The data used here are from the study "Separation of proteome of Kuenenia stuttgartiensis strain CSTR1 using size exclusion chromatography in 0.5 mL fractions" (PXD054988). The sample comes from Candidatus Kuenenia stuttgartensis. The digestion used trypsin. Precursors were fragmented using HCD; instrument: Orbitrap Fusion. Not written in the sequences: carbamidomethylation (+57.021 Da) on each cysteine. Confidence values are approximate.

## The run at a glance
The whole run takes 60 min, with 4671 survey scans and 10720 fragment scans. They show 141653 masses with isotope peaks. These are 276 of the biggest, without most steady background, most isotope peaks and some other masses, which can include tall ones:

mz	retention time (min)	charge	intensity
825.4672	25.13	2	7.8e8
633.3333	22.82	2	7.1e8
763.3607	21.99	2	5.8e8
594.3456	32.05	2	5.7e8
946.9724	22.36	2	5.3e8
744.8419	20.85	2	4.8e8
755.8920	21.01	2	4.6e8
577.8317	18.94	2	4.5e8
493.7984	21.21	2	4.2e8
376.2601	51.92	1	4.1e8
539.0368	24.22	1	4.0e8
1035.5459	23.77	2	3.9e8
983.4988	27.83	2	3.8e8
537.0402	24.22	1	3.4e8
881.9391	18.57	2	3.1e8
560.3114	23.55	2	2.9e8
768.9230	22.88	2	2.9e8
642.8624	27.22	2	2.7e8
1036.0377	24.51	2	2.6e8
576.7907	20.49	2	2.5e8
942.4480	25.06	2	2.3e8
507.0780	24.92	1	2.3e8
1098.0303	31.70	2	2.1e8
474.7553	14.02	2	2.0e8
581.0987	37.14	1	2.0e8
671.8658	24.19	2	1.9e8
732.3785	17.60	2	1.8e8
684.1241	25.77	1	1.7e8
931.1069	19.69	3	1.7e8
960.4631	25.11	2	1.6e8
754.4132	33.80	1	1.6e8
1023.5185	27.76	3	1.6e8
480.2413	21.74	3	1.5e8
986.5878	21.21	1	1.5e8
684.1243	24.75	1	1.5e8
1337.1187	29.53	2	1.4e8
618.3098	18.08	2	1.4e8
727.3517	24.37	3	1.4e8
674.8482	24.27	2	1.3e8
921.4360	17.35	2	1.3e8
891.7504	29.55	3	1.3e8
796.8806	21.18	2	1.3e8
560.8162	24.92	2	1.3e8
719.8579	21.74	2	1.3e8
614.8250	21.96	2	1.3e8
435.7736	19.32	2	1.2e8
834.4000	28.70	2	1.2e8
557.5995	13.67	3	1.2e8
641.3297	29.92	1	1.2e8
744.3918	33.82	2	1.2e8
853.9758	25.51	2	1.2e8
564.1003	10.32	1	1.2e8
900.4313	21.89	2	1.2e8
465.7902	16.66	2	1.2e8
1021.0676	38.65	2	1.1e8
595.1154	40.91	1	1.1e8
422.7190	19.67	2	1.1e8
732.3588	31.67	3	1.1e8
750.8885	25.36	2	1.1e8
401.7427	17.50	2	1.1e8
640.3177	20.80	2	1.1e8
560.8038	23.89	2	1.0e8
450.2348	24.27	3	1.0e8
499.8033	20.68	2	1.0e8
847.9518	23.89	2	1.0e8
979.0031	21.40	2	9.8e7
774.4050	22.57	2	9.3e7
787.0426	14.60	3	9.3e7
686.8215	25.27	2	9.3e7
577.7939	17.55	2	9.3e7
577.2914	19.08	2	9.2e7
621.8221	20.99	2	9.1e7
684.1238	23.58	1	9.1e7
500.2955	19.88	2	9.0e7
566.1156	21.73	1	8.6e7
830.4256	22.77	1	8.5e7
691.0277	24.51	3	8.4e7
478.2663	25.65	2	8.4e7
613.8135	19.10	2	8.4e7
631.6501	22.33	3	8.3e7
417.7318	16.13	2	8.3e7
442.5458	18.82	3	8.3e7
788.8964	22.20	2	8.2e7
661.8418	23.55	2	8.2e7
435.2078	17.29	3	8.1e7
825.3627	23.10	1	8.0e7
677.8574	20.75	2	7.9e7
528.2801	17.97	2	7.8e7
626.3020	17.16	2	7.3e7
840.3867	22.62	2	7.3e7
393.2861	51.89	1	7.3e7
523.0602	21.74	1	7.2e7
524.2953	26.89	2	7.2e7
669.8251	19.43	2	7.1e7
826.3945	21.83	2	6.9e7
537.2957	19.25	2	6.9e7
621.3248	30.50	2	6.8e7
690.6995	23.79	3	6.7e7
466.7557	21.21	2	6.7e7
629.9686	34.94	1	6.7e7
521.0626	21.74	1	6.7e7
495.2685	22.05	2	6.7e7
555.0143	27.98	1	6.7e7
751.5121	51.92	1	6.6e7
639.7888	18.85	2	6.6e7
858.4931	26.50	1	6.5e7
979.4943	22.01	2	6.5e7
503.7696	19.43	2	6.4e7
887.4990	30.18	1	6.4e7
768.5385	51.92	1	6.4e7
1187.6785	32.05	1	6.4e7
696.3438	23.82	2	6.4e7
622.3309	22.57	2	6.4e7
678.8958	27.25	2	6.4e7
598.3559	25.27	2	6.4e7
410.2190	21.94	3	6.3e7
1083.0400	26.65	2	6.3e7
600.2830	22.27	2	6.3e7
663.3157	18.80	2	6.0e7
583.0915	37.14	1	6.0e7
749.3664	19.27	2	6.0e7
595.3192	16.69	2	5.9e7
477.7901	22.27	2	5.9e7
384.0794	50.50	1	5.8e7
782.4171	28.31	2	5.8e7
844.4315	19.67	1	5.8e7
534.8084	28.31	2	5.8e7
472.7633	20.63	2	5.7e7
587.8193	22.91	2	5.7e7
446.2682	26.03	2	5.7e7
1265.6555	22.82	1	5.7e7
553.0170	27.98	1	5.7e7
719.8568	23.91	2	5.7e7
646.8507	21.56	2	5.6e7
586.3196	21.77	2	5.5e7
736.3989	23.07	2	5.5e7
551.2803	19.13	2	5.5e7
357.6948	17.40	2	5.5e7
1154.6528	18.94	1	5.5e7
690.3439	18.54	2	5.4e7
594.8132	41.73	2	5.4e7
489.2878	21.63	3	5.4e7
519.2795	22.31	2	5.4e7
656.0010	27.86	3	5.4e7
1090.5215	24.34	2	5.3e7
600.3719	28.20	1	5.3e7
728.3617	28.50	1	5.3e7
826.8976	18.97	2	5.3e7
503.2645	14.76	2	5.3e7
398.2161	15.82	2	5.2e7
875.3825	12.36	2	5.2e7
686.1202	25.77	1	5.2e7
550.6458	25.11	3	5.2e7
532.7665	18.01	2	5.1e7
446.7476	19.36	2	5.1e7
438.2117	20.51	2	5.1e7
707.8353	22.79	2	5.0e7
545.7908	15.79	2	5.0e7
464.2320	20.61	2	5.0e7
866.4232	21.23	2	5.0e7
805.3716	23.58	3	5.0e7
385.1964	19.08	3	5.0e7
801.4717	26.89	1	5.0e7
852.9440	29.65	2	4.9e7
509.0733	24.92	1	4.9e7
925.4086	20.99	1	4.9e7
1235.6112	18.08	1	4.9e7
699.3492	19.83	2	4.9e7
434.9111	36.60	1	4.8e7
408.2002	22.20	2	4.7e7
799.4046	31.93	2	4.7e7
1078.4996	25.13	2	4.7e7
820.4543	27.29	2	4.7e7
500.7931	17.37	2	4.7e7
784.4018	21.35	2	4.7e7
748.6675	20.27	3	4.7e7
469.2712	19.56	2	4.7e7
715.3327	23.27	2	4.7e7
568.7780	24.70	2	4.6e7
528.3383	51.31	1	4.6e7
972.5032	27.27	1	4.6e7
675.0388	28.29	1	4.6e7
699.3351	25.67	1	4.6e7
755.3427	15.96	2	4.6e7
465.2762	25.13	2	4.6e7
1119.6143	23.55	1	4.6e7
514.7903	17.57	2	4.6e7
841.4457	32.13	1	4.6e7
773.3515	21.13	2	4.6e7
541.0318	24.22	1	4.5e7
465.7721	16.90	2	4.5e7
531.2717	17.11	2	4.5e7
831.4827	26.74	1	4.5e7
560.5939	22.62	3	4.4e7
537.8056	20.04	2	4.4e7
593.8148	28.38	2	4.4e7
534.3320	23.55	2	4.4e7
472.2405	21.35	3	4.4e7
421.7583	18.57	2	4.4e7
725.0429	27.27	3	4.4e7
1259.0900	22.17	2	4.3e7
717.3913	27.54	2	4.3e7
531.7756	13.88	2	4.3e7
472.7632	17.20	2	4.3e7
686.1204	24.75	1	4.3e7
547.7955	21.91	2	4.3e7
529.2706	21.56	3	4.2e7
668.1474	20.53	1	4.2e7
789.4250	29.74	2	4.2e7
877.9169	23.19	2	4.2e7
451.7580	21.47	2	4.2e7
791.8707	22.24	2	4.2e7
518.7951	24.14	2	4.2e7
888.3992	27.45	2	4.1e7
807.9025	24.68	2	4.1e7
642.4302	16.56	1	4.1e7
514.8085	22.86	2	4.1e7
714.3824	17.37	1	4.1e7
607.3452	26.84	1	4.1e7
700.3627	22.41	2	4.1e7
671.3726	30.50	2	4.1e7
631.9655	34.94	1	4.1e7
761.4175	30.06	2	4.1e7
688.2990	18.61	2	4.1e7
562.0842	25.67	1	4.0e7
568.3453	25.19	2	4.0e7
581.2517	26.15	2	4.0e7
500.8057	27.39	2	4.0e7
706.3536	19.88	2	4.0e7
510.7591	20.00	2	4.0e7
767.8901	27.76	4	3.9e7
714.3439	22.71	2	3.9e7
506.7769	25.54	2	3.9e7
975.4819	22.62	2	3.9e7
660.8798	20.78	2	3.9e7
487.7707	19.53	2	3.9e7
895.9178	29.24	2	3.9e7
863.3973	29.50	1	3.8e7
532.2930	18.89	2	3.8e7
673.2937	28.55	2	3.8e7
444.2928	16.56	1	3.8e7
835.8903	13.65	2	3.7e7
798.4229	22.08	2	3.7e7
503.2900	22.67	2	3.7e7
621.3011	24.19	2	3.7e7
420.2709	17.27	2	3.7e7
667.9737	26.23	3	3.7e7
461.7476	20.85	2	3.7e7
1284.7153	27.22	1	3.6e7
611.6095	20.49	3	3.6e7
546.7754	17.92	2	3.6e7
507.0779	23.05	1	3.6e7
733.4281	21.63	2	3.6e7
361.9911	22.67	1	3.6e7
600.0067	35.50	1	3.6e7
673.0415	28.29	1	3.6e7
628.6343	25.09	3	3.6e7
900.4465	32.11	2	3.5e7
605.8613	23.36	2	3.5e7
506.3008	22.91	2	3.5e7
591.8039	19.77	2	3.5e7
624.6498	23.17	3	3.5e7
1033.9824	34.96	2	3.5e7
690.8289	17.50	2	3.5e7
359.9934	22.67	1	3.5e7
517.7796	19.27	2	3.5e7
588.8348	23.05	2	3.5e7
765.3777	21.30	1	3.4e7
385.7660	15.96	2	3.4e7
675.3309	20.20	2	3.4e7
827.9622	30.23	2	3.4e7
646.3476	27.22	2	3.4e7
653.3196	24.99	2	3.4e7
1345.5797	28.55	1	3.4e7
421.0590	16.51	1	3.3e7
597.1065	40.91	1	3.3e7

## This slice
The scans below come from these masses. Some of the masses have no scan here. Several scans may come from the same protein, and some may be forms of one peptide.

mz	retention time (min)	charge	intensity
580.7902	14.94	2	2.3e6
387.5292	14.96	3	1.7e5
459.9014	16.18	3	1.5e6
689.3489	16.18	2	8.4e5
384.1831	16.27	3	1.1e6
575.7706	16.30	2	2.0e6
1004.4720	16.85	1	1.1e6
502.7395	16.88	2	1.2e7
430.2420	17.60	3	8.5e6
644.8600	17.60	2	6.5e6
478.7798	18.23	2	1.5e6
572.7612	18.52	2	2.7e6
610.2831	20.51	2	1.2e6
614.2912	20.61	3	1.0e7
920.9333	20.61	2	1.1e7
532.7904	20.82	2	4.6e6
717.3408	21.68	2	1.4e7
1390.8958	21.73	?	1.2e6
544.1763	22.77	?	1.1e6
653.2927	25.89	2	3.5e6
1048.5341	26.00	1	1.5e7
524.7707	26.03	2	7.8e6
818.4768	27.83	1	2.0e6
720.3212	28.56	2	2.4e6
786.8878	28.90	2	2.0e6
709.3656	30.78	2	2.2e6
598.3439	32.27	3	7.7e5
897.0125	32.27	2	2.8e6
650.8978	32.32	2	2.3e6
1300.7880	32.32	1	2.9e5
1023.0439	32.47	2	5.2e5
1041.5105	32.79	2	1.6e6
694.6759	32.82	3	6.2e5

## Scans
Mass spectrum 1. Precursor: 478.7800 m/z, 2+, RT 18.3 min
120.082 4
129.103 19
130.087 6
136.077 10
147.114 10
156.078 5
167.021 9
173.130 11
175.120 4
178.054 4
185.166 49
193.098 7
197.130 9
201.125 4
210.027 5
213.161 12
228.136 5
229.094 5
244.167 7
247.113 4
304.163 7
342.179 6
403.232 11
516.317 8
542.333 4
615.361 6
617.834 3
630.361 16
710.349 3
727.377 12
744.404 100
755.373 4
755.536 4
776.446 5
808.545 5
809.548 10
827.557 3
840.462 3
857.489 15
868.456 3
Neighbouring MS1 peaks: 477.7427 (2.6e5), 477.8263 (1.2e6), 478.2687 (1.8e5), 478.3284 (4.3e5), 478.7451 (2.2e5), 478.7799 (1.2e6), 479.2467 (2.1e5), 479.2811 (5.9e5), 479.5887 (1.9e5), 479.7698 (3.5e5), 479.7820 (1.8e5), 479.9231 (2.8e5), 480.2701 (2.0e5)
Matches:
  VINNLVRE: 99%
Annotation: 185.166 = a2, 213.161 = b2, 228.136 = internal IN, 229.094 = internal NN, 304.163 = y2, 342.179 = internal INN, 403.232 = y3, 516.317 = y4, 630.361 = y5, 727.377 = y6-NH3, 744.404 = y6, 840.462 = y7-NH3, 857.489 = y7

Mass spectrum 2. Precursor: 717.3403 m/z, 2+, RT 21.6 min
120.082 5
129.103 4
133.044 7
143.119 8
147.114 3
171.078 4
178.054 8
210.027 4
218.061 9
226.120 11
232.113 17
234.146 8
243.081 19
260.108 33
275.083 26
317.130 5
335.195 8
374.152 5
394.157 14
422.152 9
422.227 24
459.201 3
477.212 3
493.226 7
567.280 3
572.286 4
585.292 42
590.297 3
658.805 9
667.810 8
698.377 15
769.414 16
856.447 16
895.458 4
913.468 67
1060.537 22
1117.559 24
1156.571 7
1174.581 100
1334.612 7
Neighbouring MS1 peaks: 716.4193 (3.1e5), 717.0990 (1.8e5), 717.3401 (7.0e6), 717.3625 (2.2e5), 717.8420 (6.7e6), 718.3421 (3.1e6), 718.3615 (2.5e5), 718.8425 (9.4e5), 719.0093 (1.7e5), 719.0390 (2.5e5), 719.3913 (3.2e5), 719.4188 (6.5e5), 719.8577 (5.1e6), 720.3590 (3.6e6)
Matches:
  VCGGFGSAIYSTSK: 99%
Annotation: 120.082 = Imm-F, 129.103 = y1-H2O, 133.044 = Imm-C(cam), 147.114 = y1, 218.061 = internal CG, 232.113 = a2, 234.146 = y2, 260.108 = b2, 275.083 = internal CGG, 317.130 = b3, 335.195 = y3, 374.152 = b4, 422.152 = internal CGGF, 422.227 = y4, 567.280 = y5-H2O, 585.292 = y5, 658.805 = y13-H2O++, 667.810 = y13++, 698.377 = y6, 769.414 = y7, 856.447 = y8, 895.458 = y9-H2O, 913.468 = y9, 1060.537 = y10, 1117.559 = y11, 1156.571 = y12-H2O, 1174.581 = y12, 1334.612 = y13

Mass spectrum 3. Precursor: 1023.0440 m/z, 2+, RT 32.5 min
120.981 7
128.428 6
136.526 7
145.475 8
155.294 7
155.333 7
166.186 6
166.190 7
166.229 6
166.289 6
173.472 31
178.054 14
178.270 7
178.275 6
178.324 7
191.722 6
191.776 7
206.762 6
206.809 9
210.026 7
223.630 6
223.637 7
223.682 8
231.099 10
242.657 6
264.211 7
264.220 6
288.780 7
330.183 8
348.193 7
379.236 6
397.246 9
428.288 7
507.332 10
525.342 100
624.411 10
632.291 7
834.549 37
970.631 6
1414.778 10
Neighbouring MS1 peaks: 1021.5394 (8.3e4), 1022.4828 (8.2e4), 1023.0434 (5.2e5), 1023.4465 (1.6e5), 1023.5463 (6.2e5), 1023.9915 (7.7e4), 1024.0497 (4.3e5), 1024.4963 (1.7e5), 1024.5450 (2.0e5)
Matches:
  FLSLCSECTIPIVPPLAK: 90%
Annotation: 330.183 = b3-H2O, 348.193 = b3, 379.236 = internal PPLA, 428.288 = y4, 525.342 = y5, 624.411 = y6, 834.549 = y8

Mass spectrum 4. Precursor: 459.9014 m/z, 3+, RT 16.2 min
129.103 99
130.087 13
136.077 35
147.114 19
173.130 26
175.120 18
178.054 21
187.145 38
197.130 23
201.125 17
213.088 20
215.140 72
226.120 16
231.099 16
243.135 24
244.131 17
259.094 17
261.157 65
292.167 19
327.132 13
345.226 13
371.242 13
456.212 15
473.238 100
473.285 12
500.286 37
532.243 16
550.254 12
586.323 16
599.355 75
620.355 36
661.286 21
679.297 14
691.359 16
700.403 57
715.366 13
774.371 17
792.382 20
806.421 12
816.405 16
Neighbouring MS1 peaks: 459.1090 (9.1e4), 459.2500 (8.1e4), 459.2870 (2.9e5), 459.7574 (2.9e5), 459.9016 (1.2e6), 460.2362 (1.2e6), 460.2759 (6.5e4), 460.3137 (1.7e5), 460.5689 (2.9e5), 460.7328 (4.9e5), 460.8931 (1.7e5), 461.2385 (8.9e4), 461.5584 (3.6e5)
Matches:
  IEEYKEIPDNK: 99%
Annotation: 129.103 = y1-H2O, 130.087 = y1-NH3, 136.077 = Imm-Y, 147.114 = y1, 215.140 = a2, 243.135 = b2, 244.131 = y2-NH3, 261.157 = y2, 327.132 = internal PDN, 456.212 = y4-NH3, 473.238 = y4, 550.254 = internal EEYK, 586.323 = y5, 715.366 = y6, 774.371 = b6-H2O, 792.382 = b6

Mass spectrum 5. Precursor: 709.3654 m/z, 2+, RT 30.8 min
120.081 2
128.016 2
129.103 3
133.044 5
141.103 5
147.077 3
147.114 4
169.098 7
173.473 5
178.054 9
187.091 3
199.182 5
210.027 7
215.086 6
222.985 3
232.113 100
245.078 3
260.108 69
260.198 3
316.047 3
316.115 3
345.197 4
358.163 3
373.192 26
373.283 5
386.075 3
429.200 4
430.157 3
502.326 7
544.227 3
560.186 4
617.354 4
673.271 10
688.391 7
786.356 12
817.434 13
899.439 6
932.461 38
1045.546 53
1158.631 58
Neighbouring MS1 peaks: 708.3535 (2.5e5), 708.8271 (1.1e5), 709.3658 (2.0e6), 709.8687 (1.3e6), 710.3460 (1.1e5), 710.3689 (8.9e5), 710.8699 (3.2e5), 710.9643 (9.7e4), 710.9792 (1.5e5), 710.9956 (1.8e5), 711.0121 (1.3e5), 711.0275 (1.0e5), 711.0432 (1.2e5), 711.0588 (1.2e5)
Matches:
  CVILDEADELLK: 99%
Annotation: 129.103 = y1-H2O, 133.044 = a1, 147.114 = y1, 232.113 = a2, 245.078 = internal DE, 260.108 = b2, 260.198 = y2, 316.115 = internal DEA, 345.197 = a3, 358.163 = internal LDE, 373.192 = b3, 373.283 = y3, 429.200 = internal LDEA, 502.326 = y4, 617.354 = y5, 688.391 = y6, 817.434 = y7, 932.461 = y8, 1045.546 = y9, 1158.631 = y10

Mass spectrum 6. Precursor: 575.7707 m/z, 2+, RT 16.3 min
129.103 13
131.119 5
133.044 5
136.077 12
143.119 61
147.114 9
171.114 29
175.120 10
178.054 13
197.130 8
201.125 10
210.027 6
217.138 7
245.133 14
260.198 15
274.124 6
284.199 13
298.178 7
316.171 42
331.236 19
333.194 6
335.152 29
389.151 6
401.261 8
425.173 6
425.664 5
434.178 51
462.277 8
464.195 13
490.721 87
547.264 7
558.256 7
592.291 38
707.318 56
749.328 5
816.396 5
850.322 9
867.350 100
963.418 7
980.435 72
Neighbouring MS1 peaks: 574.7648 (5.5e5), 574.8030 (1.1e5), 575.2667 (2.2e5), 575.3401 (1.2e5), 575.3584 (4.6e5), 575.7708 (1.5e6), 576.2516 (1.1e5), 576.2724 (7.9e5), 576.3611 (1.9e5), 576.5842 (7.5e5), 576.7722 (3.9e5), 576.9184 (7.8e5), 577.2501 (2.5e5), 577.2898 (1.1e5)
Matches:
  GILCDKECR: 99%
Annotation: 133.044 = Imm-C(cam), 143.119 = a2, 171.114 = b2, 175.120 = y1, 274.124 = internal LC, 284.199 = b3, 335.152 = y2, 389.151 = internal LCD, 425.173 = y6-H2O++, 425.664 = y6-NH3++, 434.178 = y6++, 464.195 = y3, 490.721 = y7++, 547.264 = y8++, 592.291 = y4, 707.318 = y5, 816.396 = b7, 850.322 = y6-NH3, 867.350 = y6, 980.435 = y7

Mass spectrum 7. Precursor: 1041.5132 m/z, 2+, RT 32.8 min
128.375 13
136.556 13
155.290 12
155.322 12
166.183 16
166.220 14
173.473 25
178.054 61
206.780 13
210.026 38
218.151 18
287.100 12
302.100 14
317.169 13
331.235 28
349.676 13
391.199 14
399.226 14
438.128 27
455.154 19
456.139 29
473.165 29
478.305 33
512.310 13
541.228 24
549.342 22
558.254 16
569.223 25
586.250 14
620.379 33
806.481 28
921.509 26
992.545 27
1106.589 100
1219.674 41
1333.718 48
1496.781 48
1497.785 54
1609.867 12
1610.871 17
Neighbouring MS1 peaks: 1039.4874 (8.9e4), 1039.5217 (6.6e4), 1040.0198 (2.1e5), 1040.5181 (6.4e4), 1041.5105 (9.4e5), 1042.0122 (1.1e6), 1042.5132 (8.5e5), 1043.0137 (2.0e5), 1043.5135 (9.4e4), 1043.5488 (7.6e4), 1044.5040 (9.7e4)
Matches:
  GNDGEIYNINADSVAAFLAK: 99%
Annotation: 218.151 = y2, 287.100 = b3, 302.100 = internal DGE, 331.235 = y3, 391.199 = internal IYN, 455.154 = b5-H2O, 456.139 = b5-NH3, 473.165 = b5, 478.305 = y4, 549.342 = y5, 558.254 = a6, 569.223 = b6-NH3, 586.250 = b6, 620.379 = y6, 806.481 = y8, 921.509 = y9, 992.545 = y10, 1106.589 = y11, 1219.674 = y12, 1333.718 = y13, 1496.781 = y14, 1497.785 = y14 iso1, 1609.867 = y15, 1610.871 = y15 iso1

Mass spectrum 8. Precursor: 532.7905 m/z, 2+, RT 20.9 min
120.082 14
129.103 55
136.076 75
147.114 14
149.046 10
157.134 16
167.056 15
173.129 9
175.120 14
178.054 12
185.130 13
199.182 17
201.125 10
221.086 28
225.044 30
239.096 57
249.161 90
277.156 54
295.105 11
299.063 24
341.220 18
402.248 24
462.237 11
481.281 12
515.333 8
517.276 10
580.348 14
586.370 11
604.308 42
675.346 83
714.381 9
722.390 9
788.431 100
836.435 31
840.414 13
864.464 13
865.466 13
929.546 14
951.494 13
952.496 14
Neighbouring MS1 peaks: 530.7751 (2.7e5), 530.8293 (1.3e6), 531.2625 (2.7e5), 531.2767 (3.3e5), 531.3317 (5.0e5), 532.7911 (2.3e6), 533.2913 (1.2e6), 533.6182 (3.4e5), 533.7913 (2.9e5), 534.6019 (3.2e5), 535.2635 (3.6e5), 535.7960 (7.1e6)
Matches:
  YLIASDVAGR: 99%
Annotation: 136.076 = Imm-Y, 157.134 = internal IA-CO, 175.120 = y1, 185.130 = internal IA, 249.161 = a2, 277.156 = b2, 402.248 = y4, 517.276 = y5, 604.308 = y6, 675.346 = y7, 788.431 = y8

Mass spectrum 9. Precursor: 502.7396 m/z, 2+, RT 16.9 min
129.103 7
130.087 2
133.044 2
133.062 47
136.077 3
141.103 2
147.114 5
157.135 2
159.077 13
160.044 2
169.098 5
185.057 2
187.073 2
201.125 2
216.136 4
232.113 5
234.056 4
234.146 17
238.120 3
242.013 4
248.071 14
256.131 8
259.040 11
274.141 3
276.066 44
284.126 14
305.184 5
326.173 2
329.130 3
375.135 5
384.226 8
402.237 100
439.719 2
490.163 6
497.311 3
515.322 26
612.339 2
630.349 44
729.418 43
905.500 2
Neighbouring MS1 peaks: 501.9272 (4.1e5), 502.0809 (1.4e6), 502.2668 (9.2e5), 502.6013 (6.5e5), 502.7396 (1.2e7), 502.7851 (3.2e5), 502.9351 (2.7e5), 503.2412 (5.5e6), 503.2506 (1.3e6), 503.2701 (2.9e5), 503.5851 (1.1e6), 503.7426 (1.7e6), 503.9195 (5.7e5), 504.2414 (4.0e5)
Matches:
  DCVDIPASK: 99%
Annotation: 129.103 = y1-H2O, 130.087 = y1-NH3, 133.044 = Imm-C(cam), 141.103 = internal PA-CO, 147.114 = y1, 159.077 = internal AS, 169.098 = internal PA, 216.136 = y2-H2O, 234.146 = y2, 238.120 = internal PAS-H2O, 248.071 = a2, 256.131 = internal PAS, 276.066 = b2, 305.184 = y3, 326.173 = internal DIP, 375.135 = b3, 384.226 = y4-H2O, 402.237 = y4, 490.163 = b4, 497.311 = y5-H2O, 515.322 = y5, 612.339 = y6-H2O, 630.349 = y6, 729.418 = y7

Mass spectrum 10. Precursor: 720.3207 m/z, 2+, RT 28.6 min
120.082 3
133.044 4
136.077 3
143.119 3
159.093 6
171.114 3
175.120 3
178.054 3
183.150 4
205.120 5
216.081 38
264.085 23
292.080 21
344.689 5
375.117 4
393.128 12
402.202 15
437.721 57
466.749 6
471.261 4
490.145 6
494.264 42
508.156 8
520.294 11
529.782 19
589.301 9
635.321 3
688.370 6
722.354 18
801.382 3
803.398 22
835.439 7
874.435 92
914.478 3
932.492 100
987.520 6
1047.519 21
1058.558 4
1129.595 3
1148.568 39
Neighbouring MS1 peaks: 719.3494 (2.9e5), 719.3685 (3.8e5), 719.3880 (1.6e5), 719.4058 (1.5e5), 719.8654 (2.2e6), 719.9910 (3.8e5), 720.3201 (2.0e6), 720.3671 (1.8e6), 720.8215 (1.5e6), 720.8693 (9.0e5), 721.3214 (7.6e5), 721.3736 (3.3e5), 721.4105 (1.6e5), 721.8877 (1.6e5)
Matches:
  CMTDPISDMLTR: 99%
Annotation: 133.044 = a1, 175.120 = y1, 264.085 = a2, 292.080 = b2, 375.117 = b3-H2O, 393.128 = b3, 466.749 = y8++, 490.145 = b4-H2O, 508.156 = b4, 520.294 = y4, 635.321 = y5, 722.354 = y6, 835.439 = y7, 914.478 = y8-H2O, 932.492 = y8, 1047.519 = y9, 1148.568 = y10

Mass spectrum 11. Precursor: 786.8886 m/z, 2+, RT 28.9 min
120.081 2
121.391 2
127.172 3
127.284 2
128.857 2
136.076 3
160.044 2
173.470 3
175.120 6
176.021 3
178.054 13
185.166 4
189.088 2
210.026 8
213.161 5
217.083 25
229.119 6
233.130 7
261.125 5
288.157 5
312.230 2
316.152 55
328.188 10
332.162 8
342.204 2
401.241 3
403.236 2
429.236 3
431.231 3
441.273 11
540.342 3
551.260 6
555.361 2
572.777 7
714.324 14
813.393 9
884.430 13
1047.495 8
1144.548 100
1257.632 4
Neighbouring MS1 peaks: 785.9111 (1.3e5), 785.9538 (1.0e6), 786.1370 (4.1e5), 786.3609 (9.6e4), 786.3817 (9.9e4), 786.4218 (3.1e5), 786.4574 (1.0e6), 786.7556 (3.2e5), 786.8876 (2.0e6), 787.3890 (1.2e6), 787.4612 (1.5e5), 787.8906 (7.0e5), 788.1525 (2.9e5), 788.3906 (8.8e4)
Matches:
  TDVIPYAVYGGFDR: 99%
Annotation: 120.081 = Imm-F, 136.076 = Imm-Y, 175.120 = y1, 185.166 = internal VI-CO, 189.088 = a2, 213.161 = internal VI, 217.083 = b2, 233.130 = internal PY-CO, 261.125 = internal PY, 288.157 = a3, 316.152 = b3, 328.188 = internal DVI, 332.162 = internal PYA, 401.241 = a4, 429.236 = b4, 431.231 = internal PYAV, 551.260 = y5, 572.777 = y10++, 714.324 = y6, 813.393 = y7, 884.430 = y8, 1047.495 = y9, 1144.548 = y10, 1257.632 = y11

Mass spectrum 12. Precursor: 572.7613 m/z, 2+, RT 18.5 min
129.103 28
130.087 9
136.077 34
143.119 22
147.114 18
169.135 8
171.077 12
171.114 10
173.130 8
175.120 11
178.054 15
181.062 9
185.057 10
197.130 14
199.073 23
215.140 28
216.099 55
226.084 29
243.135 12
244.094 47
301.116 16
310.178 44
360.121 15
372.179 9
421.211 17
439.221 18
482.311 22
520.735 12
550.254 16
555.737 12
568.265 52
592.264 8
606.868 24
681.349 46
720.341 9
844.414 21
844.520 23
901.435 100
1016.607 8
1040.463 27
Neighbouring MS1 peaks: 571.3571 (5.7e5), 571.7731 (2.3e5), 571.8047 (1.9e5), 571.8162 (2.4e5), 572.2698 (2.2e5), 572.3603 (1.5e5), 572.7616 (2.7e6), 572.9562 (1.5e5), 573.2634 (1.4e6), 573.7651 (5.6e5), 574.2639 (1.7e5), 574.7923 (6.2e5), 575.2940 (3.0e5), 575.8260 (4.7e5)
Matches:
  NEGYIEEYK: 99%
Annotation: 129.103 = y1-H2O, 130.087 = y1-NH3, 136.077 = Imm-Y, 147.114 = y1, 215.140 = internal IE-CO, 216.099 = a2, 226.084 = b2-H2O, 243.135 = internal IE, 244.094 = b2, 301.116 = b3, 310.178 = y2, 372.179 = internal IEE, 421.211 = y3-H2O, 439.221 = y3, 550.254 = y4-H2O, 568.265 = y4, 681.349 = y5, 844.414 = y6, 901.435 = y7

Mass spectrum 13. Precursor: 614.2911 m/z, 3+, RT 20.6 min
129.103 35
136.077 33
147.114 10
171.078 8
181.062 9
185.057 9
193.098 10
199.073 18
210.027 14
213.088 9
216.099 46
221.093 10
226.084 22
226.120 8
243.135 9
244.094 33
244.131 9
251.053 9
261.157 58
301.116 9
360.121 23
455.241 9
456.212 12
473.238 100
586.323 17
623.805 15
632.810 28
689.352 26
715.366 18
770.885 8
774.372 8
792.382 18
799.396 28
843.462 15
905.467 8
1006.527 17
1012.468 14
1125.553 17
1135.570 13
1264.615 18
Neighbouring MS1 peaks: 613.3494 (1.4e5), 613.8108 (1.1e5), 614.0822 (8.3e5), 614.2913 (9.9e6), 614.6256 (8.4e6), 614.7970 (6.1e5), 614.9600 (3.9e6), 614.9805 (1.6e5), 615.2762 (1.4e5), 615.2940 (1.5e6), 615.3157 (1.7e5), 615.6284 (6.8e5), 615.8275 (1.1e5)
Compared with scan 4, this peptide measures about 463.17 Da heavier. Recurring here: that scan's y1, y2, y4, y5 and y6.
Matches:
  NEGYIEEYKEIPDNK: 99%
Annotation: 129.103 = y1-H2O, 136.077 = Imm-Y, 147.114 = y1, 193.098 = internal GY-CO, 213.088 = internal PD, 216.099 = a2, 221.093 = internal GY, 226.084 = b2-H2O, 243.135 = internal IE, 244.094 = b2, 244.131 = y2-NH3, 261.157 = y2, 301.116 = b3, 456.212 = y4-NH3, 473.238 = y4, 586.323 = y5, 623.805 = y10-H2O++, 632.810 = y10++, 689.352 = y11++, 715.366 = y6, 770.885 = y12++, 799.396 = y13++, 843.462 = y7, 1006.527 = y8, 1135.570 = y9, 1264.615 = y10

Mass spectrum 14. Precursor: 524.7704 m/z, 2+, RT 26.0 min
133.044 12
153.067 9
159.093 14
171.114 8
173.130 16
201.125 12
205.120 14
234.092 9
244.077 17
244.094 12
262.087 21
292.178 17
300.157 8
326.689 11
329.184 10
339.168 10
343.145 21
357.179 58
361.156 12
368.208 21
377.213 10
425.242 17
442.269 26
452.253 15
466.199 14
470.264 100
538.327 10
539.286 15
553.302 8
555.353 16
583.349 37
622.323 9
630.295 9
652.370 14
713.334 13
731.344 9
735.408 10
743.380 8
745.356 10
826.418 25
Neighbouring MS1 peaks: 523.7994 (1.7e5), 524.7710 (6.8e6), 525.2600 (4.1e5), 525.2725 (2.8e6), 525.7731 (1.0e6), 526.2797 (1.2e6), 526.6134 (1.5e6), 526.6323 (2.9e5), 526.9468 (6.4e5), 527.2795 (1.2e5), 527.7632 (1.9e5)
Matches:
  IGGELICTVS: 99%
Annotation: 133.044 = Imm-C(cam), 171.114 = b2, 173.130 = internal TV-CO, 201.125 = internal TV, 205.120 = y2, 234.092 = internal CT-CO, 244.077 = internal CT-H2O, 244.094 = internal GGE, 262.087 = internal CT, 300.157 = internal GEL, 329.184 = a4, 339.168 = b4-H2O, 343.145 = internal CTV-H2O, 357.179 = b4, 361.156 = internal CTV, 442.269 = a5, 452.253 = b5-H2O, 466.199 = y4, 470.264 = b5, 555.353 = a6, 583.349 = b6, 743.380 = b7, 826.418 = b8-H2O

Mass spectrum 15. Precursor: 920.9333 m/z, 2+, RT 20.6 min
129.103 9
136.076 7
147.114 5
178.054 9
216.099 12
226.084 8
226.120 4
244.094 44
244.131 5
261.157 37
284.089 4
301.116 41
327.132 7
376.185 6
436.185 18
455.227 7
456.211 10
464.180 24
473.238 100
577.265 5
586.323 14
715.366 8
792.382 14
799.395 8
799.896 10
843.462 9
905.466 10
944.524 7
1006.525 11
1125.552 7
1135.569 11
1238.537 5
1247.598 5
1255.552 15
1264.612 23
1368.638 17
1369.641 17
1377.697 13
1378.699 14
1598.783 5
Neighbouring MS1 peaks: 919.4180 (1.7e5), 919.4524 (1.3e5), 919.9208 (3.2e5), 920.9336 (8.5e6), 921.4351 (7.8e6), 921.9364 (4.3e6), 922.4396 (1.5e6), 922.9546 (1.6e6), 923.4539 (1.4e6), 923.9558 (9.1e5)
Same neutral mass as scan 13, at another charge and at about the same time. The peaks in common include that scan's y4, y5, y6, y7, y8, y9, y10 and y13++.
Matches:
  NEGYIEEYKEIPDNK: 99%
Annotation: 129.103 = y1-H2O, 136.076 = Imm-Y, 147.114 = y1, 216.099 = a2, 226.084 = b2-H2O, 244.094 = b2, 244.131 = y2-NH3, 261.157 = y2, 284.089 = b3-NH3, 301.116 = b3, 327.132 = internal PDN, 376.185 = y3, 436.185 = a4, 455.227 = y4-H2O, 456.211 = y4-NH3, 464.180 = b4, 473.238 = y4, 577.265 = b5, 586.323 = y5, 715.366 = y6, 799.395 = y13++, 799.896 = y13++ iso1, 843.462 = y7, 1006.525 = y8, 1135.569 = y9, 1238.537 = b10-NH3, 1255.552 = b10, 1264.612 = y10, 1368.638 = b11, 1369.641 = b11 iso1, 1377.697 = y11, 1378.699 = y11 iso1

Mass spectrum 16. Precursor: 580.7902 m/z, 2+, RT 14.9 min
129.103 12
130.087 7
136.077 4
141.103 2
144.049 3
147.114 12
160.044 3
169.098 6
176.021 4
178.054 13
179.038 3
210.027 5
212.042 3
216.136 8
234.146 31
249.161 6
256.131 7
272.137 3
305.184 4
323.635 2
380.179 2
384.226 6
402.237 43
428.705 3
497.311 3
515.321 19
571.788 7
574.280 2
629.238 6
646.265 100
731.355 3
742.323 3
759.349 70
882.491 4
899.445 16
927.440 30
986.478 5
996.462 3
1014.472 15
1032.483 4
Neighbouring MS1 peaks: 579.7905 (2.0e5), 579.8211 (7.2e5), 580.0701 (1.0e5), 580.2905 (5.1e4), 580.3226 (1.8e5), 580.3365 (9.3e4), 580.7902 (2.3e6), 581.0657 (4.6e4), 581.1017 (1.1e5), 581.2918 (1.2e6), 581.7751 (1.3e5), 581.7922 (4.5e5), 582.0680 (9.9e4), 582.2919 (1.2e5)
Against scan 9, the neutral mass is about 156.10 Da heavier. Recurring here: scan 9's y1, y2, y3, y4 and y5. Shifted by that mass: scan 9's b4 to 646.265 (b5 here).
Matches:
  RDCVDIPASK: 99%
Annotation: 129.103 = y1-H2O, 130.087 = y1-NH3, 141.103 = internal PA-CO, 147.114 = y1, 169.098 = internal PA, 216.136 = y2-H2O, 234.146 = y2, 249.161 = y5-H2O++, 256.131 = internal PAS, 272.137 = b2, 305.184 = y3, 323.635 = b5++, 380.179 = b6++, 384.226 = y4-H2O, 402.237 = y4, 428.705 = b7++, 497.311 = y5-H2O, 515.321 = y5, 571.788 = precursor-H2O++, 629.238 = b5-NH3, 646.265 = b5, 731.355 = a6, 742.323 = b6-NH3, 759.349 = b6, 899.445 = a8, 927.440 = b8, 986.478 = a9, 996.462 = b9-H2O, 1014.472 = b9

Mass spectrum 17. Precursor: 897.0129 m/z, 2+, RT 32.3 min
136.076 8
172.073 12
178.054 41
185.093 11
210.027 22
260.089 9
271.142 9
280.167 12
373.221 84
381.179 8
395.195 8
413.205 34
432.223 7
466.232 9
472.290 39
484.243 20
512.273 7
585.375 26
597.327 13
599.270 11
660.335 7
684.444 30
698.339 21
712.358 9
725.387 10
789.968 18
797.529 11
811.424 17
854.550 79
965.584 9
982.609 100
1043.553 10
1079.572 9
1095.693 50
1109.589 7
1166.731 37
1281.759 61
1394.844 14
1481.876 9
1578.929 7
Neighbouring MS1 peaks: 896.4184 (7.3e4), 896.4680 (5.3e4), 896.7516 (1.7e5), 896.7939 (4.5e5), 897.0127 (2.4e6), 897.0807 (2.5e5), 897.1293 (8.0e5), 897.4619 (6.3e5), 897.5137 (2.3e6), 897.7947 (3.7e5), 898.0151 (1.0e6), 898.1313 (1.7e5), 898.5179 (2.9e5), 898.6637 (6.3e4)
Matches:
  VDPSLDAIQGLVIVPTR: 99%
Annotation: 185.093 = internal PS, 373.221 = y3, 381.179 = b4-H2O, 413.205 = internal DPSL, 472.290 = y4, 484.243 = internal PSLDA, 512.273 = b5, 585.375 = y5, 597.327 = internal PSLDAI, 684.444 = y6, 698.339 = b7, 789.968 = y15++, 797.529 = y7, 811.424 = b8, 854.550 = y8, 965.584 = y9-NH3, 982.609 = y9, 1095.693 = y10, 1109.589 = b11, 1166.731 = y11, 1281.759 = y12, 1394.844 = y13, 1481.876 = y14, 1578.929 = y15

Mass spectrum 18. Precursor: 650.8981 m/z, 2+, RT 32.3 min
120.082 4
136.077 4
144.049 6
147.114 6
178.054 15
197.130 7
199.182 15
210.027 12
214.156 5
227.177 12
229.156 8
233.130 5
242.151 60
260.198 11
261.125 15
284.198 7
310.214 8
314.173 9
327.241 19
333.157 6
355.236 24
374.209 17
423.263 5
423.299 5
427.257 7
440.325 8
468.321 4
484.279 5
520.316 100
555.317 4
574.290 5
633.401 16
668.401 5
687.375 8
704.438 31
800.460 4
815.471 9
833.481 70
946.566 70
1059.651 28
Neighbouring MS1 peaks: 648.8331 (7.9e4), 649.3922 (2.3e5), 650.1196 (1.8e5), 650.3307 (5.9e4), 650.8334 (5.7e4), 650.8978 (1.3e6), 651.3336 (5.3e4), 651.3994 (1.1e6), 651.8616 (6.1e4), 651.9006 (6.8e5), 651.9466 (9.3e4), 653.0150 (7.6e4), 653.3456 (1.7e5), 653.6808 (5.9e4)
Matches:
  AGILLEALPYIK: 99%
Annotation: 136.077 = Imm-Y, 147.114 = y1, 199.182 = internal IL-CO, 214.156 = a3, 227.177 = internal IL, 233.130 = internal PY-CO, 242.151 = b3, 260.198 = y2, 261.125 = internal PY, 284.198 = internal GIL, 314.173 = internal LEA, 327.241 = a4, 355.236 = b4, 374.209 = internal LPY, 423.263 = y3, 427.257 = internal LLEA, 440.325 = a5, 468.321 = b5, 520.316 = y4, 633.401 = y5, 668.401 = b7, 704.438 = y6, 815.471 = y7-H2O, 833.481 = y7, 946.566 = y8, 1059.651 = y9

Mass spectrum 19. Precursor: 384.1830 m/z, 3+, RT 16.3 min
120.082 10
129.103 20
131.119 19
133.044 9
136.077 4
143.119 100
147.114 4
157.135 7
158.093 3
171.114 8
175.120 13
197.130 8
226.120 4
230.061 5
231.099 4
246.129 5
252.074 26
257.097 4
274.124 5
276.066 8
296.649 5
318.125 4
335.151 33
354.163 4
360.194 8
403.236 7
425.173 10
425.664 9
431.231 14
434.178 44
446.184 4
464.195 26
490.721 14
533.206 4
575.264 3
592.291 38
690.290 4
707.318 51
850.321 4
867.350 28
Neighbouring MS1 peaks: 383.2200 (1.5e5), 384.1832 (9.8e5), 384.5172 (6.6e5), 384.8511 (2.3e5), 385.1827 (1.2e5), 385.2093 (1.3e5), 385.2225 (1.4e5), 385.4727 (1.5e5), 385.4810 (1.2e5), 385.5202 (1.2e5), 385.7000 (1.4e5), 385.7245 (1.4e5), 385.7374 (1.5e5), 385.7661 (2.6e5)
Same neutral mass as scan 6, at another charge and at about the same time. Recurring here: that scan's y1, y2, y3, y4, y5, y6, y6++ and y7++.
Matches:
  GILCDKECR: 99%
Annotation: 133.044 = Imm-C(cam), 143.119 = a2, 158.093 = y1-NH3, 171.114 = b2, 175.120 = y1, 246.129 = internal LC-CO, 274.124 = internal LC, 276.066 = internal CD, 296.649 = y4++, 318.125 = y2-NH3, 335.151 = y2, 354.163 = y5++, 425.173 = y6-H2O++, 425.664 = y6-NH3++, 434.178 = y6++, 446.184 = y3-H2O, 464.195 = y3, 490.721 = y7++, 533.206 = internal CDKE, 575.264 = y4-NH3, 592.291 = y4, 690.290 = y5-NH3, 707.318 = y5, 850.321 = y6-NH3, 867.350 = y6

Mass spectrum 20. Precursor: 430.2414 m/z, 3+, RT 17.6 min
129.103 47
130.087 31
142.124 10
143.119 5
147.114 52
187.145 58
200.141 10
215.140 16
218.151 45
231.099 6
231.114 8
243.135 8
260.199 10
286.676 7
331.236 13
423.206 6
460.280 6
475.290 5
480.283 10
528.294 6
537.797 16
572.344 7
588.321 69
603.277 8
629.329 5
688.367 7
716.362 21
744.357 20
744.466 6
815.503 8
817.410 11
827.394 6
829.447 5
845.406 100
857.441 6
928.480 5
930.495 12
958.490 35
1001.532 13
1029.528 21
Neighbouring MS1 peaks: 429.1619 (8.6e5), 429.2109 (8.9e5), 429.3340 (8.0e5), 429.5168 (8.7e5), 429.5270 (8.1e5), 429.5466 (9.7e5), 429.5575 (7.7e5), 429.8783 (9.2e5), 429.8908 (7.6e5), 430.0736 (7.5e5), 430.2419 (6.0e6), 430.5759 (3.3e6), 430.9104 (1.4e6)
Matches:
  ITDRETLEIAK: 99%
Annotation: 129.103 = y1-H2O, 130.087 = y1-NH3, 147.114 = y1, 187.145 = a2, 200.141 = y2-H2O, 215.140 = b2, 218.151 = y2, 231.099 = internal ET, 243.135 = internal LE, 331.236 = y3, 460.280 = y4, 480.283 = y8++, 537.797 = y9++, 588.321 = y10++, 688.367 = a6, 716.362 = b6, 829.447 = b7, 930.495 = a8, 958.490 = b8

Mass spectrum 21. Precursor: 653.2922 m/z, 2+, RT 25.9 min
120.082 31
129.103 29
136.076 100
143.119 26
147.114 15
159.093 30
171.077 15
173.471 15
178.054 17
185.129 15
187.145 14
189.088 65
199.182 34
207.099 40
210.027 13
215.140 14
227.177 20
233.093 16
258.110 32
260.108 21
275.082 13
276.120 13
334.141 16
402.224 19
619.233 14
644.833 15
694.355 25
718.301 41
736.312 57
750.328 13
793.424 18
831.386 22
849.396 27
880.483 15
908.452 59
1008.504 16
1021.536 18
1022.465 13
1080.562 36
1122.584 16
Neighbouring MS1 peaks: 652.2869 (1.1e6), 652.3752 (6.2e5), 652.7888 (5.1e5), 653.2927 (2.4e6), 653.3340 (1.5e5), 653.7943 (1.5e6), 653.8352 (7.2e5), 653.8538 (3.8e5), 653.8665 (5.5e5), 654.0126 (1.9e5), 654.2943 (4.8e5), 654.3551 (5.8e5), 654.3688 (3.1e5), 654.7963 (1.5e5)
Matches:
  VCGGFGSAIYSTS: 80%
Annotation: 120.082 = Imm-F, 136.076 = Imm-Y, 185.129 = internal AI, 189.088 = y2-H2O, 207.099 = y2, 260.108 = b2, 275.082 = internal CGG, 276.120 = y3-H2O, 718.301 = b8-H2O, 736.312 = b8, 831.386 = b9-H2O, 849.396 = b9

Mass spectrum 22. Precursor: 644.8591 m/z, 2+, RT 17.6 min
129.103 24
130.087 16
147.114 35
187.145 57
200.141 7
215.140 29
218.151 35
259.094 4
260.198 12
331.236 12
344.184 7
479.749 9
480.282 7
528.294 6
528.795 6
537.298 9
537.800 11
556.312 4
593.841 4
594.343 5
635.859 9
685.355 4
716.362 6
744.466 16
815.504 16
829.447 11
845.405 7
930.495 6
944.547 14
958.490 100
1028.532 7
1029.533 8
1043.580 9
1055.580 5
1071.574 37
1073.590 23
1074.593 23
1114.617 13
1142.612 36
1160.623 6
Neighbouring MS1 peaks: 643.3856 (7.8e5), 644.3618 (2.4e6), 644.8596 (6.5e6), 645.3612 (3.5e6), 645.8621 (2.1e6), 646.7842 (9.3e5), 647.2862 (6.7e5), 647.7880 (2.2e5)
The same neutral mass as scan 20, in a different charge state and at about the same time. Recurring here: that scan's b6, b7, b8, y1, y2, y3, y8++ and y9++.
Matches:
  ITDRETLEIAK: 99%
Annotation: 129.103 = y1-H2O, 130.087 = y1-NH3, 147.114 = y1, 187.145 = a2, 200.141 = y2-H2O, 215.140 = b2, 218.151 = y2, 331.236 = y3, 479.749 = b8++, 480.282 = y8++, 528.795 = y9-H2O++, 537.800 = y9++, 635.859 = precursor-H2O++, 716.362 = b6, 829.447 = b7, 930.495 = a8, 958.490 = b8, 1043.580 = a9, 1071.574 = b9, 1074.593 = y9, 1114.617 = a10, 1142.612 = b10
Likely co-fragmented peptide: TLEEAGAKVEIK [z=2] - 260.198 = y2, 344.184 = b3, 744.466 = y7, 815.504 = y8, 944.547 = y9, 1028.532 = b10, 1073.590 = y10

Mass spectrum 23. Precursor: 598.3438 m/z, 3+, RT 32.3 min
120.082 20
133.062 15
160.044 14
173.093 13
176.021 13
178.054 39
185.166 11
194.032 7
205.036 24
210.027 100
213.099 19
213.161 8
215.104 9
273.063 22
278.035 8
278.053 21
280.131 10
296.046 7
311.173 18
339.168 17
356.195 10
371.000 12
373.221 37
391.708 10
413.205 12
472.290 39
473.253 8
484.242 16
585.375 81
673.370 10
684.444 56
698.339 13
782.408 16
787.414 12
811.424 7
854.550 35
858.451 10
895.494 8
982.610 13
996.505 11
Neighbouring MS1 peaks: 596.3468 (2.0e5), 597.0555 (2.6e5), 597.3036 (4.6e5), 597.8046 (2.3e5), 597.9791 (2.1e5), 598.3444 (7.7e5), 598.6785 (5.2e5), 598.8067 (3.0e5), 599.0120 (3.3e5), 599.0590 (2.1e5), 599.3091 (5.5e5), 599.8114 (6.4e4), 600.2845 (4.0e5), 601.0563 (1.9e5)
The same neutral mass as scan 17, at another charge and at about the same time. Recurring here: that scan's b7, b8, y3, y4, y5, y6, y8 and y9.
Matches:
  VDPSLDAIQGLVIVPTR: 99%
Annotation: 215.104 = b2, 356.195 = y3-NH3, 373.221 = y3, 413.205 = internal DPSL, 472.290 = y4, 484.242 = internal PSLDA, 585.375 = y5, 684.444 = y6, 698.339 = b7, 811.424 = b8, 854.550 = y8, 982.610 = y9, 996.505 = b10

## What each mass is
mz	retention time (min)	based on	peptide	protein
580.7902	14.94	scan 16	RDCVDIPASK	rpsH
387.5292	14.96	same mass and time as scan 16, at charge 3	RDCVDIPASK	rpsH
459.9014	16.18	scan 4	IEEYKEIPDNK	rpsH
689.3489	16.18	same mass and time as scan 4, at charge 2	IEEYKEIPDNK	rpsH
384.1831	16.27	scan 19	GILCDKECR	rpsH
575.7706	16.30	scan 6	GILCDKECR	rpsH
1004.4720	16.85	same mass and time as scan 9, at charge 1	DCVDIPASK	rpsH
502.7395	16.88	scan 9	DCVDIPASK	rpsH
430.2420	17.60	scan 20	ITDRETLEIAK	argB
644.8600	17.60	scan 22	ITDRETLEIAK	argB
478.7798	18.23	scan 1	VINNLVRE	rpsH
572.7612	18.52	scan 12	NEGYIEEYK	rpsH
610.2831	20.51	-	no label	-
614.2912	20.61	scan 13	NEGYIEEYKEIPDNK	rpsH
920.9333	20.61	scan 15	NEGYIEEYKEIPDNK	rpsH
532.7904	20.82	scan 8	YLIASDVAGR	Cold-shock DEAD-box protein A (A0A6G7GTF2)
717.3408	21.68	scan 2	VCGGFGSAIYSTSK	rpsH
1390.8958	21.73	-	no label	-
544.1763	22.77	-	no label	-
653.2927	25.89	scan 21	VCGGFGSAIYSTS (uncertain)	rpsH, if the peptide is right
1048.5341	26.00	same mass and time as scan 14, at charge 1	IGGELICTVS	rpsH
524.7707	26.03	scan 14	IGGELICTVS	rpsH
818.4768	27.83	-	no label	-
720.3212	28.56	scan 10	CMTDPISDMLTR	rpsH
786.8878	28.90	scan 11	TDVIPYAVYGGFDR	Cold-shock DEAD-box protein A (A0A6G7GTF2)
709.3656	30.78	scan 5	CVILDEADELLK	Cold-shock DEAD-box protein A (A0A6G7GTF2)
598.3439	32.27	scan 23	VDPSLDAIQGLVIVPTR	Cold-shock DEAD-box protein A (A0A6G7GTF2)
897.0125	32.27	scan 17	VDPSLDAIQGLVIVPTR	Cold-shock DEAD-box protein A (A0A6G7GTF2)
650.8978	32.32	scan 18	AGILLEALPYIK	argB
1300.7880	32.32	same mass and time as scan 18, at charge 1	AGILLEALPYIK	argB
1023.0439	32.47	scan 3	FLSLCSECTIPIVPPLAK	argB
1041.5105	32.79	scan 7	GNDGEIYNINADSVAAFLAK	argB
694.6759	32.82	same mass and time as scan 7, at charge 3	GNDGEIYNINADSVAAFLAK	argB

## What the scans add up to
- Scans 1, 2, 4, 6, 9, 10, 12, 13, 14, 15, 16 and 19: 10 peptides of Small ribosomal subunit protein uS8 (rpsH, Q1Q162, Kuenenia stuttgartiensis). These scans cover residues 2-13, 22-31, 42-56, 73-80, 97-119 and 123-132 of its 132 residues. Scan 21 may belong here too.
- Scans 3, 7, 18, 20 and 22: 4 peptides of Acetylglutamate kinase (argB, Q1PX84, Kuenenia stuttgartiensis). These scans cover residues 31-42, 110-120 and 188-225 of its 318 residues.
- Scans 5, 8, 11, 17 and 23: 4 peptides of Cold-shock DEAD-box protein A (KsCSTR_31900, A0A6G7GTF2, Kuenenia stuttgartiensis). These scans cover residues 63-79, 96-109, 146-157 and 292-301 of its 407 residues.